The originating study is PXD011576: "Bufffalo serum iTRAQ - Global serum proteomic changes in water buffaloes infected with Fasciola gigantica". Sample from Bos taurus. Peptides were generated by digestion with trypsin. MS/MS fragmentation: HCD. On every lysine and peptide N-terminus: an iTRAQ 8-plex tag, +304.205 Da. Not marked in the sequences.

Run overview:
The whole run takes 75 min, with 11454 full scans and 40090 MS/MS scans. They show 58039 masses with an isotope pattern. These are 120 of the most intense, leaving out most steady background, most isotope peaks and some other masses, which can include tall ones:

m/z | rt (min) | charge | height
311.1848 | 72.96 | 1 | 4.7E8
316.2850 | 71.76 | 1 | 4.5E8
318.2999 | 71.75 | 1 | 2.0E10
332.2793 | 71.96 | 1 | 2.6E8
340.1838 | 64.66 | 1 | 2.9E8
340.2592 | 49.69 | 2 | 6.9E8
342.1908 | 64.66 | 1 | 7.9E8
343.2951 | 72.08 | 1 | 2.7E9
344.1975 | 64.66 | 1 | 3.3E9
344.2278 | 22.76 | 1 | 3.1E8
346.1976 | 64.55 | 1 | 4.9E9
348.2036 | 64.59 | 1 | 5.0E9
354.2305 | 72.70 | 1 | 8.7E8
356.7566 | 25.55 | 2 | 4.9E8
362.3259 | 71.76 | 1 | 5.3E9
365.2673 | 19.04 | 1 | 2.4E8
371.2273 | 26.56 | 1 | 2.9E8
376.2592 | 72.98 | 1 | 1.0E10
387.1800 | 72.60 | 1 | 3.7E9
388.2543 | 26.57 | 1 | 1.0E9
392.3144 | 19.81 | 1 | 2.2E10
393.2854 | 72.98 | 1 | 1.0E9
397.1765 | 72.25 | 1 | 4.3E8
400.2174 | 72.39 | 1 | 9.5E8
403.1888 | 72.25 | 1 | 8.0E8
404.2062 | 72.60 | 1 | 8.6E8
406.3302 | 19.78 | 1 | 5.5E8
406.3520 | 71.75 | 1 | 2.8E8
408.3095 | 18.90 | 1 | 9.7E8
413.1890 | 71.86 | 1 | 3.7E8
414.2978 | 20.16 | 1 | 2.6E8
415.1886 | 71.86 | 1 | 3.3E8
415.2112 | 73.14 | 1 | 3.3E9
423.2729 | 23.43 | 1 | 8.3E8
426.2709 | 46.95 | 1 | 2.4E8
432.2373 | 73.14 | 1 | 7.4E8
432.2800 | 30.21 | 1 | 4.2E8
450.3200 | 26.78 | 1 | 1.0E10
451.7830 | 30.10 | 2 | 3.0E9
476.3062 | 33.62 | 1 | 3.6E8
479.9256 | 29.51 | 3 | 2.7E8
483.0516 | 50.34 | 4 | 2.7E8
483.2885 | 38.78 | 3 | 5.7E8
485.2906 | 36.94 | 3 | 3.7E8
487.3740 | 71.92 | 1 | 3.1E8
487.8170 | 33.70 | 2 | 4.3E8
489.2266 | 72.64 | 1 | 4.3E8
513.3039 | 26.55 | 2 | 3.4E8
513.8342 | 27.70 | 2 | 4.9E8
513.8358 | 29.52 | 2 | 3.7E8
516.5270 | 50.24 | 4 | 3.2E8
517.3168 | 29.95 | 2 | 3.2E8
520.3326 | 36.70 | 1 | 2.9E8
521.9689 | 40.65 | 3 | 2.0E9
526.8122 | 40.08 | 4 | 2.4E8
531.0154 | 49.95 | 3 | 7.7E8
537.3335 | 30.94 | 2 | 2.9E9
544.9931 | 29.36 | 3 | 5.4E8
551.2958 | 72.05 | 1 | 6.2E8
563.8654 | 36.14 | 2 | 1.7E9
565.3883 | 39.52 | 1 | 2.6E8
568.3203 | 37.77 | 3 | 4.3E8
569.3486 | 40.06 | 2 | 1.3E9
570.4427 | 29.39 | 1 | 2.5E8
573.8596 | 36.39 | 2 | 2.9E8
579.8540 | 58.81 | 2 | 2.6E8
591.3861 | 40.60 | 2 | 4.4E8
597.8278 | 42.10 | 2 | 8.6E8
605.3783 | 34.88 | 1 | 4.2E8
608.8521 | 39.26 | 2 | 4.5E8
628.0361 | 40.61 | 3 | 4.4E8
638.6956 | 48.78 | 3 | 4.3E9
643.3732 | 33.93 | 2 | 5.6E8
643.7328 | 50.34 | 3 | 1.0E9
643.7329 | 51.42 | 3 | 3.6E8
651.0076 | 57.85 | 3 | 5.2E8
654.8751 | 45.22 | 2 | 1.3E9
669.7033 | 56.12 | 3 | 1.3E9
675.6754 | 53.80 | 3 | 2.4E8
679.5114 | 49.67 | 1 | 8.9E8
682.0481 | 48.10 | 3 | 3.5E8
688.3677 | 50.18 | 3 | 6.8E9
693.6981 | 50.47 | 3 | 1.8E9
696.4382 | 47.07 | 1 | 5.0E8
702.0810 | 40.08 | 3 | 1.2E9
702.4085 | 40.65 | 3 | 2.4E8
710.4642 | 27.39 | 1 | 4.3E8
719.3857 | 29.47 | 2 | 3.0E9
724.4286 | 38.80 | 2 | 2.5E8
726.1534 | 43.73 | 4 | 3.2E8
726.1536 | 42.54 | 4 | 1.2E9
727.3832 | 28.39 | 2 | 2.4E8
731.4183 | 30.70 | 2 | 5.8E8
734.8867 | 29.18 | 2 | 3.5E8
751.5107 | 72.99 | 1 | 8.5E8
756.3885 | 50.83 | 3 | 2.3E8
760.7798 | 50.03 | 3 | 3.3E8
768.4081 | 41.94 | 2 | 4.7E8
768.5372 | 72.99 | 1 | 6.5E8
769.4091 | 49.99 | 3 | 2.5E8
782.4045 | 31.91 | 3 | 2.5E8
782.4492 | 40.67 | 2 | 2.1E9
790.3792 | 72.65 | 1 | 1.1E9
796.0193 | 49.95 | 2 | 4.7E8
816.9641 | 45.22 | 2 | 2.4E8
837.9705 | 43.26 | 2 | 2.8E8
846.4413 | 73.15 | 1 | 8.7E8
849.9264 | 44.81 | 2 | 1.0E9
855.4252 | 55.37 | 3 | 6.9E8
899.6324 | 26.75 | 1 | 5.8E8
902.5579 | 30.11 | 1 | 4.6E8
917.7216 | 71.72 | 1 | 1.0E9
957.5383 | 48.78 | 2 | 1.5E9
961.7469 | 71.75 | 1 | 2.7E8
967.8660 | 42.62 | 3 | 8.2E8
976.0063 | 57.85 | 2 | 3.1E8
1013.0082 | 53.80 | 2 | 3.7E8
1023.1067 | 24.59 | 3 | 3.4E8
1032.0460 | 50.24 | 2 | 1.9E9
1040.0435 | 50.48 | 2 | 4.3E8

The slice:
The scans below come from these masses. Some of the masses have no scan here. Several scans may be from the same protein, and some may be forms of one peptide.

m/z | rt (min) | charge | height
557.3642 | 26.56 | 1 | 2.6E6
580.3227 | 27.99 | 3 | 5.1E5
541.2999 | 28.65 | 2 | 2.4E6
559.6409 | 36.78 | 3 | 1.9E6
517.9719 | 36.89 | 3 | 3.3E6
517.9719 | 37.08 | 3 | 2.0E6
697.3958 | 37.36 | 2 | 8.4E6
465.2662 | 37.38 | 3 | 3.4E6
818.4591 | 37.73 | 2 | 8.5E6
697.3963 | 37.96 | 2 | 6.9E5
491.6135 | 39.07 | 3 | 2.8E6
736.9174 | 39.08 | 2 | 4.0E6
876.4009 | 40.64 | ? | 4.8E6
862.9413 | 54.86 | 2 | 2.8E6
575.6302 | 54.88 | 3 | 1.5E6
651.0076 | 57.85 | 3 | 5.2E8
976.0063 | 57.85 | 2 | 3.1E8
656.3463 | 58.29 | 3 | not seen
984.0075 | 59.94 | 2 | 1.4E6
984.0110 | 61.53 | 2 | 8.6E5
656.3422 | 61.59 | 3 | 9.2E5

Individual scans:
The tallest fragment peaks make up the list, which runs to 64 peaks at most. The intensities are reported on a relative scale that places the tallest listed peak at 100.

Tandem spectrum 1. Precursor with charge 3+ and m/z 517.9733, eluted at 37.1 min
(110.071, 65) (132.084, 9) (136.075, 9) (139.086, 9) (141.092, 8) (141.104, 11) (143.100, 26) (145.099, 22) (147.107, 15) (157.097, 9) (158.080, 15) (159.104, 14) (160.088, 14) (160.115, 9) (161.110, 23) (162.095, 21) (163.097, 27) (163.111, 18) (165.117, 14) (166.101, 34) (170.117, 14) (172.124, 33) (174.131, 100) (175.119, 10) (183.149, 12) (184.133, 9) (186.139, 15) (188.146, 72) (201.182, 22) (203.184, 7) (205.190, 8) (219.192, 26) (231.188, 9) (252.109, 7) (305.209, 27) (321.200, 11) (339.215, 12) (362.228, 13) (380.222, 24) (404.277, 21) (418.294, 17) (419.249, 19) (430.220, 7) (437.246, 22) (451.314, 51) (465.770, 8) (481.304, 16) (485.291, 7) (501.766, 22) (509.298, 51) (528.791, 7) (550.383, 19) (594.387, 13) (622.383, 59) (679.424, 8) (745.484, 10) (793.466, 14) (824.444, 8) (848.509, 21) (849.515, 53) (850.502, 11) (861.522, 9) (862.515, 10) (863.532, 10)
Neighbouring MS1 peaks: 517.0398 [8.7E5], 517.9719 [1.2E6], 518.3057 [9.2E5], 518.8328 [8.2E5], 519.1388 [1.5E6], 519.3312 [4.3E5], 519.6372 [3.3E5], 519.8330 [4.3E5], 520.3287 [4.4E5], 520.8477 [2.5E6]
Explained peaks: y1 +K 451.314, y2 +V 550.383, y3 +E 679.424, y4 +N 793.466, y5++ +H 465.770, b1 +G 362.228, b2 +F 509.298, b3 +L 622.383, b4++ +H 380.222, b5++ +N 437.246, b6++ +E 501.766, a2 481.304, a3 594.387, immonium H 110.071, tag ion 305.209
Call: GFLHNEVK
Estimated probability: 0.99
Protein: Proteoglycan 4 (PRG4, G3MYM8, Bos taurus)

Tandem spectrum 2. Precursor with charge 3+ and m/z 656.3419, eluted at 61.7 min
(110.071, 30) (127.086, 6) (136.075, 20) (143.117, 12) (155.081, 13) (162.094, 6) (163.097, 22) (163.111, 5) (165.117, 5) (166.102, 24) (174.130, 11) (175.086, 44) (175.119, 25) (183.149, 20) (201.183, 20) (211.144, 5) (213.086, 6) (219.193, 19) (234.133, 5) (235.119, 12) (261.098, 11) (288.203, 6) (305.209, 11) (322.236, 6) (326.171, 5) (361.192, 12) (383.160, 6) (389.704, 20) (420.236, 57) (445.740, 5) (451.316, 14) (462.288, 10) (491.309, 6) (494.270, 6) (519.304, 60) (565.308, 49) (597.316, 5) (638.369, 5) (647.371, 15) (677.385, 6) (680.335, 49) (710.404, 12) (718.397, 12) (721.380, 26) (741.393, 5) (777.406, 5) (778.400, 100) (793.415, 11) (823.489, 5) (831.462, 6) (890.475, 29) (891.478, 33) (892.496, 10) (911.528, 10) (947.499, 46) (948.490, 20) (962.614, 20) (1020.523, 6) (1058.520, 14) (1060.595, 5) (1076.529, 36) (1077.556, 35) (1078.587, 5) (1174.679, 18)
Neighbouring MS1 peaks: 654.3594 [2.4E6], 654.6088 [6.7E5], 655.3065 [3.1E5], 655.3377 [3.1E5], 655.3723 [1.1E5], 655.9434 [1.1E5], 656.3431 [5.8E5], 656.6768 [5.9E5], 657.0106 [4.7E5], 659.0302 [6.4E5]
Explained peaks: y1 +R 175.119, y4 +AFT 494.270, y5 +A 565.308, y6 +D 680.335, y7 +I 793.415, y8 +P 890.475, y8++ 445.740, y9 +G 947.499, y10 +E 1076.529, b1 +D 420.236, b2 +V 519.304, b3 +W[Oxidation] 721.380, b4 +G 778.400, b5 +I 891.478, b6 +E 1020.523, b7 +G 1077.556, y10-H2O 1058.520, a2 491.309, int(GP-CO) 127.086, int(GP) 155.081, int(PI-CO) 183.149, int(PI) 211.144, int(PID) 326.171, tag ion 305.209
Call: DVW[Oxidation]GIEGPIDAAFTR
Estimated probability: 0.90
Protein: Vitronectin (VTN, Q3ZBS7, Bos taurus)

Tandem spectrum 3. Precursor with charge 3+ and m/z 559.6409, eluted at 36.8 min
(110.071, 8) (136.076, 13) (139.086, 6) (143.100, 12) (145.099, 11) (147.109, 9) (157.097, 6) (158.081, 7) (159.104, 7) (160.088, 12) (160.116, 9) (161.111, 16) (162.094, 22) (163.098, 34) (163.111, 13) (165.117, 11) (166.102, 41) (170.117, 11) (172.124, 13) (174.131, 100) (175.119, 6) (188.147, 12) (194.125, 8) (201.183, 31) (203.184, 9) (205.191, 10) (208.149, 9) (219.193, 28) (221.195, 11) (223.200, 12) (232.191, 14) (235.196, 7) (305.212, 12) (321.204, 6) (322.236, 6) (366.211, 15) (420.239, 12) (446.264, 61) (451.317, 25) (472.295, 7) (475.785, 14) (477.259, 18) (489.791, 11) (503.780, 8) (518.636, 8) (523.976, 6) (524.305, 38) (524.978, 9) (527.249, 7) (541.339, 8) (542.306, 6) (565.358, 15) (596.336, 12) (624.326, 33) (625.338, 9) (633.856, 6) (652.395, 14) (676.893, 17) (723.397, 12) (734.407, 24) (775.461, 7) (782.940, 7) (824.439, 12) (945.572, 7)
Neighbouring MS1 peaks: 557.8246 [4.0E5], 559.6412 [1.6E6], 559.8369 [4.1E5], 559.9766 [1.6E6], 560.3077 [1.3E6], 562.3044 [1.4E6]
Explained peaks: none
Call: unknown

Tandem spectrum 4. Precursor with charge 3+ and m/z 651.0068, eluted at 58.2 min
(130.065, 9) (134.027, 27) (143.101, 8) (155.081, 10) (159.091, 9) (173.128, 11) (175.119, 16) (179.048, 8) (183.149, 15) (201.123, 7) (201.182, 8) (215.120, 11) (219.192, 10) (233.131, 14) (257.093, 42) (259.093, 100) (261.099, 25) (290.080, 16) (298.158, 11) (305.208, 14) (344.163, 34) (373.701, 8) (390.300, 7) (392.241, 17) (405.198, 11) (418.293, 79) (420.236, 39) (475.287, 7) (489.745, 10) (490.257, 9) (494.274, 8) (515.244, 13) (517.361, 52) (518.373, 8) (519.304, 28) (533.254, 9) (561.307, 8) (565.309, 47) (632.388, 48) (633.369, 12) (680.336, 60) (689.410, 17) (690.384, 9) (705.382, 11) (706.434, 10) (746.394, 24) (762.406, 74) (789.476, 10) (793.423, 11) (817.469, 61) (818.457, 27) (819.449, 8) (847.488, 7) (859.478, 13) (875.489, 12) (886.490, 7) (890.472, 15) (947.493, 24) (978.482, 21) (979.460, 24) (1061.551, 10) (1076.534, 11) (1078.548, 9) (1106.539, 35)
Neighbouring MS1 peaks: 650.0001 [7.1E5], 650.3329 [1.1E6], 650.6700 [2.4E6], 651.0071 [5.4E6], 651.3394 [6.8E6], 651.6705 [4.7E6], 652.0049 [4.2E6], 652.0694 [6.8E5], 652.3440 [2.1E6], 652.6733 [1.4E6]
Relative to scan 2, the neutral mass is about 16.01 Da lighter. Recurring here: scan 2's y1, y4, y5, y6, y7, y8, y9 and y10. Moved by the same mass: that scan's b3 to 705.382, b4 to 762.406, b5 to 875.489, b7 to 1061.551.
Explained peaks: y1 +R 175.119, y4 +AFT 494.274, y5 +A 565.309, y6 +D 680.336, y7 +I 793.423, y8 +P 890.472, y9 +G 947.493, y10 +E 1076.534, b1 +D 420.236, b2 +V 519.304, b3 +W 705.382, b4 +G 762.406, b5 +I 875.489, b7 +EG 1061.551, a1 392.241, immonium W 159.091
Call: DVWGIEGPIDAAFTR
Estimated probability: 0.90
Protein: Vitronectin (VTN, Q3ZBS7, Bos taurus)

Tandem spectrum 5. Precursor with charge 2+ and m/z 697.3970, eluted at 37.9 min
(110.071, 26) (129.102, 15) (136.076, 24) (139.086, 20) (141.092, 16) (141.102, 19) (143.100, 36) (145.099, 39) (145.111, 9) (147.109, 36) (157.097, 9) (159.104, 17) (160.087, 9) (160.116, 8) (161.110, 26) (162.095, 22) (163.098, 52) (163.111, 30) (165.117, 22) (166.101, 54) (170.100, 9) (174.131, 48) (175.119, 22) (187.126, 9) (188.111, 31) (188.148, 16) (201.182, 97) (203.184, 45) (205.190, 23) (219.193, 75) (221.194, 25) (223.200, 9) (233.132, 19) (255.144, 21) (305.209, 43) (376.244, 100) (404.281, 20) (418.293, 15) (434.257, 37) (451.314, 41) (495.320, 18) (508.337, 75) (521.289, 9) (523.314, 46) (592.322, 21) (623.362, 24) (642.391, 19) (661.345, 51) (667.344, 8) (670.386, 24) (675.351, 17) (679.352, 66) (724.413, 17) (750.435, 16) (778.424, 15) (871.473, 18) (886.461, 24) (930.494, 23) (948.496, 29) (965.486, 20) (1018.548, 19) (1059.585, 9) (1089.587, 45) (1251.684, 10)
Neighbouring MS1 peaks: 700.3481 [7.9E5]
Explained peaks: y1 +K 451.314, y2 +G 508.337, y3 +N[Deamidated] 623.362, y4 +T 724.413, y5 +F 871.473, y6 +F 1018.548, b1 +A 376.244, b2 +F 523.314, b3 +F 670.386, b5 +TN[Deamidated] 886.461, a2 495.320, a3 642.391, tag ion 305.209
Call: AFFTN[Deamidated]GK
Estimated probability: 0.99
Protein: Mannose-binding protein C (MBL, O02659, Bos taurus)

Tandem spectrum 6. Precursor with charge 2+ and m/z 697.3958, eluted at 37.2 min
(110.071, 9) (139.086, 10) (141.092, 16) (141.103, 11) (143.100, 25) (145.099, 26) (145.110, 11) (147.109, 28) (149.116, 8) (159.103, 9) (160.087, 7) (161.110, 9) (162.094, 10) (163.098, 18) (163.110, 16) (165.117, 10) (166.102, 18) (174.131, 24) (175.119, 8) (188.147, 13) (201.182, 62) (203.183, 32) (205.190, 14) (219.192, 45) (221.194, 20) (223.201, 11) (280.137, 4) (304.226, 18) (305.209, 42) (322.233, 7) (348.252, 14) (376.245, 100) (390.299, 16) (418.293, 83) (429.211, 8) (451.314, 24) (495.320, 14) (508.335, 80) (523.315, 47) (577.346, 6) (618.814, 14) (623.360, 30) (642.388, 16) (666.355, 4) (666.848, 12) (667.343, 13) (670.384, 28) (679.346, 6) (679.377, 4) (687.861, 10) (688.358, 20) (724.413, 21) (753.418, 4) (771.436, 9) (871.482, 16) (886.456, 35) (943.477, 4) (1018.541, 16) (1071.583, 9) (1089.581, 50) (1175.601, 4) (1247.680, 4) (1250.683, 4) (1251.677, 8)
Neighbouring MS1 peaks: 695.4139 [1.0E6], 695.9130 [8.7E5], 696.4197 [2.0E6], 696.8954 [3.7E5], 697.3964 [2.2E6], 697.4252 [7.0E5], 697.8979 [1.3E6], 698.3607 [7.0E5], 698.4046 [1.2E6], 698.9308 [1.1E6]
The same precursor as scan 5. The peaks in common include scan 5's b3, b5, y1, y2, y3, y4, y5 and y6.
Explained peaks: y1 +K 451.314, y2 +G 508.335, y3 +N[Deamidated] 623.360, y4 +T 724.413, y5 +F 871.482, y6 +F 1018.541, b1 +A 376.245, b2 +F 523.315, b3 +F 670.384, b4 +T 771.436, b5 +N[Deamidated] 886.456, b6 +G 943.477, b4-H2O 753.418, a1 348.252, a2 495.320, a3 642.388, tag ion 305.209
Call: AFFTN[Deamidated]GK
Estimated probability: 0.99
Protein: Mannose-binding protein C (MBL, O02659, Bos taurus)

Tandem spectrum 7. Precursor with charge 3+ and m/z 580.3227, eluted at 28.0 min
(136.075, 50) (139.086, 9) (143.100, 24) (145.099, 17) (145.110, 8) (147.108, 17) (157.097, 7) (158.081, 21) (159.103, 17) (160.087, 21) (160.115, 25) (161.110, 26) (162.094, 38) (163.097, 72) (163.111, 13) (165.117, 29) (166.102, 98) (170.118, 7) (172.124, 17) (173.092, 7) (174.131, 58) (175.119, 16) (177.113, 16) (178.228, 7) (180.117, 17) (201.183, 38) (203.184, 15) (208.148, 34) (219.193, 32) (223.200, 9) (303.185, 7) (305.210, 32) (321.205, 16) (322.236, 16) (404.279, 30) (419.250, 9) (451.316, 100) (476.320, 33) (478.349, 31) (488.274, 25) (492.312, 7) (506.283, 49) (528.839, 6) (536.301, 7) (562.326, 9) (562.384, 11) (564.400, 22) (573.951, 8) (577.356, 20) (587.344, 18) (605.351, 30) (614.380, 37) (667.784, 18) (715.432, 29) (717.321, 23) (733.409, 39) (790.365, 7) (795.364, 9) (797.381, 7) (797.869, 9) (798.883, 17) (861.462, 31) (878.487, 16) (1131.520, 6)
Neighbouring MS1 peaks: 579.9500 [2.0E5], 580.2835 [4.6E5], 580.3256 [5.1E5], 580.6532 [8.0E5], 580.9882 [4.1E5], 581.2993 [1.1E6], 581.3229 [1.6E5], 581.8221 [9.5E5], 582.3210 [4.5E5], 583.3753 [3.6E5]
Explained peaks: y1 +K 451.316, y2 +Y 614.380, y3 +T 715.432, y4 +Y 878.487, b2 +GG 419.250, b3 +S 506.283, b4 +V 605.351, b5 +Q 733.409, b6 +Q 861.462, b3-H2O 488.274, b4-H2O 587.344, a4 577.356, immonium Y 136.075, tag ion 305.210
Call: GGSVQQYTYK
Estimated probability: 0.99
Protein: Proteoglycan 4 (PRG4, G3MYM8, Bos taurus)

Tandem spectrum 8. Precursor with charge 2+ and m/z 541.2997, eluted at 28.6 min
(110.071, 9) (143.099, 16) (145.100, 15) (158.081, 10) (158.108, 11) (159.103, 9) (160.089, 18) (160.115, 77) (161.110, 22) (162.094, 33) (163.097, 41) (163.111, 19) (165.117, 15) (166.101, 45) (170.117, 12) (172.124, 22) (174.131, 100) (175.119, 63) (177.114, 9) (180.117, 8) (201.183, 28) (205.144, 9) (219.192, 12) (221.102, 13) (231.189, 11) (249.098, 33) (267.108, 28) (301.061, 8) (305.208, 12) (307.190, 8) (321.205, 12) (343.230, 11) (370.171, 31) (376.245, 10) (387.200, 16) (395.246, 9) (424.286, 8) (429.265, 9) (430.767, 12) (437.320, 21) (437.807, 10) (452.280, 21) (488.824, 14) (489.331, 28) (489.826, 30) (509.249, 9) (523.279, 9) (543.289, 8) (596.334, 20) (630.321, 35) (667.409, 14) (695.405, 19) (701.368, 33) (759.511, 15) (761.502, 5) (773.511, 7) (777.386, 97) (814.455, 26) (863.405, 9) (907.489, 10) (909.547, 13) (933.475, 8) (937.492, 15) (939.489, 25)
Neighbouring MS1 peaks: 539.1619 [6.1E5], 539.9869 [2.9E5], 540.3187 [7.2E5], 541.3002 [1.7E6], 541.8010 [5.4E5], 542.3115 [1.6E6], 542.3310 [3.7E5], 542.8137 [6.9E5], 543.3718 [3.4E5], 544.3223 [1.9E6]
Explained peaks: y1 +R 175.119, y3 +PD 387.200, y5 +GV 543.289, y6 +S 630.321, b1 +F 452.280, b3 +SG 596.334, b4 +V 695.405, b6 +PD 907.489, y3-NH3 370.171, a1 424.286, a4 667.409
Call: FSGVPDR
Estimated probability: 0.95

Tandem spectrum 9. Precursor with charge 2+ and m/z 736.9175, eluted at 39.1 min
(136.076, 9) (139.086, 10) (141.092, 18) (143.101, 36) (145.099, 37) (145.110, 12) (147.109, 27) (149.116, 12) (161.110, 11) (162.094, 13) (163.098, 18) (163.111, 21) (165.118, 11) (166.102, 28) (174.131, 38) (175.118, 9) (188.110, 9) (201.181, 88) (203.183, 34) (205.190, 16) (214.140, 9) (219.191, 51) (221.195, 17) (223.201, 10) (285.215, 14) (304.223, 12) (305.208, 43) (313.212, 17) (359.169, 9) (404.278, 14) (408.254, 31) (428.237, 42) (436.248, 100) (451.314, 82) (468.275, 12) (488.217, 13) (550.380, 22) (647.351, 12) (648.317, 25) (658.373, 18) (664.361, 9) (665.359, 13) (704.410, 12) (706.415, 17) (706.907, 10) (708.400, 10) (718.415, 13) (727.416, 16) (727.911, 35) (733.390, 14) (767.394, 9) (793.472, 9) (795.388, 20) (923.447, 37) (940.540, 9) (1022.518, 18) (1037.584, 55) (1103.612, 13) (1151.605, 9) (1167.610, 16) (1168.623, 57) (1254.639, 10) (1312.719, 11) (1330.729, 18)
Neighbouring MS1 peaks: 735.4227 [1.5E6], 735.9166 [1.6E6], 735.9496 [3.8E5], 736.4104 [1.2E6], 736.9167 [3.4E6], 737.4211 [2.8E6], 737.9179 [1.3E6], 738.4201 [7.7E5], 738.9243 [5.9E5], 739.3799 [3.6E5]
Explained peaks: y1 +K 451.314, y2 +V 550.380, y4 +NE 793.472, y5 +F 940.540, y6 +P 1037.584, b1 +M 436.248, b5 923.447, b6 +V 1022.518, a1 408.254, prec-H2O++ 727.911, int(PFN) 359.169, tag ion 305.208
Call: MPFNEVK
Estimated probability: 0.98
Protein: Mannose-binding protein C (MBL, O02659, Bos taurus)

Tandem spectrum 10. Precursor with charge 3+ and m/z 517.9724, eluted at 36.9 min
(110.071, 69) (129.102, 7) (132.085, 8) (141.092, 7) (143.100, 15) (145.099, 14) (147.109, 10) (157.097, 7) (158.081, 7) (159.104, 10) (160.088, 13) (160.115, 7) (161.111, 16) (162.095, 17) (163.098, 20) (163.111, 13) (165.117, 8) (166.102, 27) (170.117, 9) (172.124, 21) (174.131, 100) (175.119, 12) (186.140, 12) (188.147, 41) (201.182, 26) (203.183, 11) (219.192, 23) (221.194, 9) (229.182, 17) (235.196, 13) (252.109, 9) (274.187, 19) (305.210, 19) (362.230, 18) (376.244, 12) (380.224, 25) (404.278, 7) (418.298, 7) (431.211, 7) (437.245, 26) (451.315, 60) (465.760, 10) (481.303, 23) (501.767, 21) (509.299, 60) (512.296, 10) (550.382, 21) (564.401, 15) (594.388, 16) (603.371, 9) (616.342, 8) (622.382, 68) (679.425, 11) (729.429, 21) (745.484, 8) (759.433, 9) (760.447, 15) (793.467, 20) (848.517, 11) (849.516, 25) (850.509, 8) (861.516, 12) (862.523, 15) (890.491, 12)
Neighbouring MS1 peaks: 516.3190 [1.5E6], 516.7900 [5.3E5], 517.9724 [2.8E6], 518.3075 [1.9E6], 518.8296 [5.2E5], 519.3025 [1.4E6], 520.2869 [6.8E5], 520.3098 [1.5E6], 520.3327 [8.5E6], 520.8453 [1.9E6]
Same precursor as scan 1 and at about the same time. Recurring here: that scan's b3, b4++, b5++, b6++, y1, y2, y3 and y4.
Explained peaks: y1 +K 451.315, y2 +V 550.382, y3 +E 679.425, y4 +N 793.467, b1 +G 362.230, b2 +F 509.299, b3 +L 622.382, b4 +H 759.433, b4++ 380.224, b5++ +N 437.245, b6++ +E 501.767, a2 481.303, a3 594.388, prec-NH3+++ 512.296, immonium H 110.071, tag ion 305.210
Call: GFLHNEVK
Estimated probability: 0.99
Protein: Proteoglycan 4 (PRG4, G3MYM8, Bos taurus)

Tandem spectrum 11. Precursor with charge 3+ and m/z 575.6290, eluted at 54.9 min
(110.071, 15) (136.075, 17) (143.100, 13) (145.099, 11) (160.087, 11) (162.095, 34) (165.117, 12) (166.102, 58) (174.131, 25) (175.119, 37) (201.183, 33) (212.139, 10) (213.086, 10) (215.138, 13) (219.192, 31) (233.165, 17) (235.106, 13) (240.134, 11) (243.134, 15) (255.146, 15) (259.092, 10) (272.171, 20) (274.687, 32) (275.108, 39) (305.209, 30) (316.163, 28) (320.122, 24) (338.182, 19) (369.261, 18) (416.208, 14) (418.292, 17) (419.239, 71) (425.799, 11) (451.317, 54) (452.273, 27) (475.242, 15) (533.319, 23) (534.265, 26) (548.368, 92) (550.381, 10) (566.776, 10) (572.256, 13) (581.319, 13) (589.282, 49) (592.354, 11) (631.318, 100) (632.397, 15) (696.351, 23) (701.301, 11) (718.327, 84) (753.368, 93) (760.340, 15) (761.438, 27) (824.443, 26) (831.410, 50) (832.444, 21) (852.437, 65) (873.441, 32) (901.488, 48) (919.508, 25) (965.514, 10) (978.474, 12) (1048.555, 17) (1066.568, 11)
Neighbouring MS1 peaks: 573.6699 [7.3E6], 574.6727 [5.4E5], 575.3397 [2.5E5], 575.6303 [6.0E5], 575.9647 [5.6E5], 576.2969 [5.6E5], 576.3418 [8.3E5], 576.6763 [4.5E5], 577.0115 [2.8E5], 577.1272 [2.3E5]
Explained peaks: y1 +R 175.119, y2 +P 272.171, y3 +F 419.239, y4 +D 534.265, y5 +P 631.318, y5++ 316.163, y7 +LE 873.441, b1 +F 452.273, b2 +Q[Deamidated] 581.319, b3 +D 696.351, b4 +G 753.368, b5 +V 852.437, b6 +L 965.514, y2-NH3 255.146, a5 824.443, tag ion 305.209
Call: FQ[Deamidated]DGVLEPDFPR
Estimated probability: 0.99
Protein: Vitronectin (VTN, Q3ZBS7, Bos taurus)

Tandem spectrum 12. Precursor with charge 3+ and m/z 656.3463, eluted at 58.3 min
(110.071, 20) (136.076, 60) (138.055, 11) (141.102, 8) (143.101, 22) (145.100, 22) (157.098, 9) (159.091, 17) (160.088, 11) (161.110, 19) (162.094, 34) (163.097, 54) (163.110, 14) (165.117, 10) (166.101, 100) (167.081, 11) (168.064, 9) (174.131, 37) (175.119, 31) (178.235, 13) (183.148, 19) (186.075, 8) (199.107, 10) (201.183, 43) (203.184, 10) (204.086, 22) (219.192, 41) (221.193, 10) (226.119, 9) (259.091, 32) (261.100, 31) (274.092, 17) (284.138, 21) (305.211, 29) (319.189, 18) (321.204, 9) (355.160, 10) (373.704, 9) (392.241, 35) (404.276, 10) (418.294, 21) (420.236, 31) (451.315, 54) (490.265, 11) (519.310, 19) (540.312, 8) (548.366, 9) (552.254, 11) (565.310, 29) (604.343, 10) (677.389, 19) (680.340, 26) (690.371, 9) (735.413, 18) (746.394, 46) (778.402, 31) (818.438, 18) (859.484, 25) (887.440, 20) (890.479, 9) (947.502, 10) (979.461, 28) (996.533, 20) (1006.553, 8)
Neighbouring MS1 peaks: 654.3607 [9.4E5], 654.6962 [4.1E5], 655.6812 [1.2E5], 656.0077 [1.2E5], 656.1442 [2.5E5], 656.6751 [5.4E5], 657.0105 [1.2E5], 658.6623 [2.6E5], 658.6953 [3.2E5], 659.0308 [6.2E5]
Same precursor as scan 2, but 3 min earlier. The peaks in common include scan 2's b1, b2, b4, y1, y5, y6, y8 and y9.
Explained peaks: y1 +R 175.119, y5 565.310, y6 +D 680.340, y8 +PI 890.479, y9 +G 947.502, b1 +D 420.236, b2 +V 519.310, b4 +W[Oxidation]G 778.402, a1 392.241, immonium W 159.091
Call: DVW[Oxidation]GIEGPIDAAFTR
Estimated probability: 0.70
Protein: Vitronectin (VTN, Q3ZBS7, Bos taurus), if the peptide is right

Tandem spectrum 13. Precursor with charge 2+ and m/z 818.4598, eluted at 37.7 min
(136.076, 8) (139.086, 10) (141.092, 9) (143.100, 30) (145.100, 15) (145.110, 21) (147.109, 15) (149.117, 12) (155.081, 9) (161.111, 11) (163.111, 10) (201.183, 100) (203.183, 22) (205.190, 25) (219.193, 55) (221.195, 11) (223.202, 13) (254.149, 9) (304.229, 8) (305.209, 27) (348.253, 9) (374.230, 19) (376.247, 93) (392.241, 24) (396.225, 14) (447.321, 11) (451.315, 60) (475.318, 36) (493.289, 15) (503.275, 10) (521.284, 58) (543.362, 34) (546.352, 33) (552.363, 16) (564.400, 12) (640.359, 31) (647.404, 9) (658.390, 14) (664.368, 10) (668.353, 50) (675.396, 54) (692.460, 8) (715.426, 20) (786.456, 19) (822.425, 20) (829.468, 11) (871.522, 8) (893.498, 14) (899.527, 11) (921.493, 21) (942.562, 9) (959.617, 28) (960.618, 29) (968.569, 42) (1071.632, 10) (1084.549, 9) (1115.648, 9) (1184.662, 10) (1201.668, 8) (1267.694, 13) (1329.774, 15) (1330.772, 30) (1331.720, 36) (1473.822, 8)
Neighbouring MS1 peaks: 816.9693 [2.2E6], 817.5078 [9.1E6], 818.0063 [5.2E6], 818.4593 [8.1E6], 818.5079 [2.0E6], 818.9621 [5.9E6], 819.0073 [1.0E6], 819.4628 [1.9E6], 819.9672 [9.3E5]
Explained peaks: y1 +K 451.315, y2 +T 552.363, y3 +Y 715.426, y5 +GV 871.522, y6 +P 968.569, b1 +S 392.241, b2 +E 521.284, b3 +F 668.353, b5 +PG 822.425, b6 +V 921.493, b7 +Y 1084.549, b2-H2O 503.275, a2 493.289, a3 640.359, a6 893.498, int(PGV) 254.149, immonium Y 136.076, tag ion 305.209
Call: SEFPGVYTK
Estimated probability: 0.99
Protein: Complement factor I (CFI, A0A3Q1MIF4, Bos taurus)
Probably mixed in: AVAEPGIQLK (2+, m/z 817.51): b2 475.318, b3 546.352, y2 564.400, b4 675.396, y3 692.460, b6 829.468, y6 959.617

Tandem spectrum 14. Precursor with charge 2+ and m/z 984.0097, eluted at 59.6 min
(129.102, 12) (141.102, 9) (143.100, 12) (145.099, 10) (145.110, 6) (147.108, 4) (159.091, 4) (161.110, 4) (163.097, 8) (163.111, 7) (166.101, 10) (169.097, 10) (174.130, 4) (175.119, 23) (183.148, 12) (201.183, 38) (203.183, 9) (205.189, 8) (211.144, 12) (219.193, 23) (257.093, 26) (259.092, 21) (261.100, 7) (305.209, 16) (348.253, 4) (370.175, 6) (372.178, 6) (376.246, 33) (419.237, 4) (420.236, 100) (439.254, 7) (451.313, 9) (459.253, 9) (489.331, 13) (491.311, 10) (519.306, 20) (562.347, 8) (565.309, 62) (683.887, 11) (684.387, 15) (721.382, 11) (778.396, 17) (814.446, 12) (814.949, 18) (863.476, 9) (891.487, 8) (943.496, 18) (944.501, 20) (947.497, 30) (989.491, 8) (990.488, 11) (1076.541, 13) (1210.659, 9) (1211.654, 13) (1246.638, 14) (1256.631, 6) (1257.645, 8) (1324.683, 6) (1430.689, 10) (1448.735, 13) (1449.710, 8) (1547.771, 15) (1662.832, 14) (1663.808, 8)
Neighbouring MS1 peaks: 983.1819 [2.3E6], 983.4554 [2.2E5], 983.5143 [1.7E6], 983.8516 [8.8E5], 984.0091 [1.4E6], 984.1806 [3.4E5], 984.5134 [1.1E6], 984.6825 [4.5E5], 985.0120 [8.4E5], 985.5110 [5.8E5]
Same neutral mass as scan 2, in a different charge state, but 2 min earlier. Recurring here: scan 2's b2, b3, b4, b5, y1, y5, y9 and y10.
Explained peaks: y1 +R 175.119, y5 565.309, y9 947.497, y10 +E 1076.541, y12 +GI 1246.638, y13 +W[Oxidation] 1448.735, y14 +V 1547.771, b1 +D 420.236, b2 +V 519.306, b3 +W[Oxidation] 721.382, b4 +G 778.396, b5 +I 891.487, y13-H2O 1430.689, a2 491.311, immonium W 159.091
Call: DVW[Oxidation]GIEGPIDAAFTR
Estimated probability: 0.90
Protein: Vitronectin (VTN, Q3ZBS7, Bos taurus)

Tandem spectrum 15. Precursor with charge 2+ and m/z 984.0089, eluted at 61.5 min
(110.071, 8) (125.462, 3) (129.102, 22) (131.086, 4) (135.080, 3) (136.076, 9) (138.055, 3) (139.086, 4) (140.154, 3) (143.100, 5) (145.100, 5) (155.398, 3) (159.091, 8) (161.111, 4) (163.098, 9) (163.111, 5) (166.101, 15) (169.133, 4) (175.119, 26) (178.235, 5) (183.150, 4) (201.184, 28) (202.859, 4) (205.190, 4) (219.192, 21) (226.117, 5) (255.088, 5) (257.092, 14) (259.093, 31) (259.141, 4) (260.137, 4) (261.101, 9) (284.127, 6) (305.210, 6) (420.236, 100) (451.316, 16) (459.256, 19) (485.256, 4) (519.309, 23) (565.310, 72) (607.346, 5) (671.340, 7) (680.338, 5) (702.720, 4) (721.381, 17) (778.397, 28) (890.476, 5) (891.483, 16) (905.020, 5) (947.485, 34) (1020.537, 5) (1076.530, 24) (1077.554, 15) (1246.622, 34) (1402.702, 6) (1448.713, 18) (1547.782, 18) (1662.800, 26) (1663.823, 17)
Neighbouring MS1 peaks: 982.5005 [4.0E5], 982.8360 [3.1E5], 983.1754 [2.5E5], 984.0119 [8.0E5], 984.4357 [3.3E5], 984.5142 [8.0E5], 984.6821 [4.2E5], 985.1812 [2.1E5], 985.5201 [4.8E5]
Same neutral mass as scan 2, at another charge and at about the same time. Shared peaks include that scan's b6, b7, y1, y5, y6, y8, y9 and y10.
Explained peaks: y1 +R 175.119, y5 565.310, y6 +D 680.338, y8 +PI 890.476, y9 +G 947.485, y10 +E 1076.530, y12 +GI 1246.622, y13 +W[Oxidation] 1448.713, y14 +V 1547.782, b1 +D 420.236, b2 +V 519.309, b3 +W[Oxidation] 721.381, b4 +G 778.397, b5 +I 891.483, b6 +E 1020.537, b7 +G 1077.554, b10 +PID 1402.702, y2-NH3 259.141, immonium W 159.091, tag ion 305.210
Call: DVW[Oxidation]GIEGPIDAAFTR
Estimated probability: 0.90
Protein: Vitronectin (VTN, Q3ZBS7, Bos taurus)

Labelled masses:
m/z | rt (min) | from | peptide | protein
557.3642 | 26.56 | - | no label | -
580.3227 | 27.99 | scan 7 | GGSVQQYTYK | PRG4
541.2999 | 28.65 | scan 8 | FSGVPDR | -
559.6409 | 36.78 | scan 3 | no label | -
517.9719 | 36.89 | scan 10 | GFLHNEVK | PRG4
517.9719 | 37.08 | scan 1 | GFLHNEVK | PRG4
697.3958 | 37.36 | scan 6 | AFFTN[Deamidated]GK | MBL
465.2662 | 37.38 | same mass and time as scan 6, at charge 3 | AFFTN[Deamidated]GK | MBL
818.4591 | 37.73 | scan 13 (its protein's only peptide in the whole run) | SEFPGVYTK | CFI (rests on one peptide)
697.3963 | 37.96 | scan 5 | AFFTN[Deamidated]GK | MBL
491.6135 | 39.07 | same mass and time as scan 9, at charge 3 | MPFNEVK | MBL
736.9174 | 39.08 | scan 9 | MPFNEVK | MBL
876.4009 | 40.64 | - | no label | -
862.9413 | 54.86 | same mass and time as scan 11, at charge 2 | FQ[Deamidated]DGVLEPDFPR | VTN
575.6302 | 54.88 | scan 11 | FQ[Deamidated]DGVLEPDFPR | VTN
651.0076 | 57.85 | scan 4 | DVWGIEGPIDAAFTR | VTN
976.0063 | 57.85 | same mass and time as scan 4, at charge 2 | DVWGIEGPIDAAFTR | VTN
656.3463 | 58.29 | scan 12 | DVW[Oxidation]GIEGPIDAAFTR (uncertain) | VTN, if the peptide is right
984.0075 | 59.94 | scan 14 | DVW[Oxidation]GIEGPIDAAFTR | VTN
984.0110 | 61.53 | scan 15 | DVW[Oxidation]GIEGPIDAAFTR | VTN
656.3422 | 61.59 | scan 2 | DVW[Oxidation]GIEGPIDAAFTR | VTN

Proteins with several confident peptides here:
- Scans 1, 7 and 10: 2 peptides of Proteoglycan 4 (PRG4, G3MYM8, Bos taurus). These scans cover residues 1336-1345 and 1402-1409 of its 1475 residues.
- Scans 2, 4, 11, 14 and 15: 2 peptides of Vitronectin (VTN, Q3ZBS7, Bos taurus). These scans cover residues 194-208 and 226-237 of its 476 residues. Scan 12 may belong here too.
- Scans 5, 6 and 9: 2 peptides of Mannose-binding protein C (MBL, O02659, Bos taurus). These scans cover residues 139-145 and 147-153 of its 249 residues.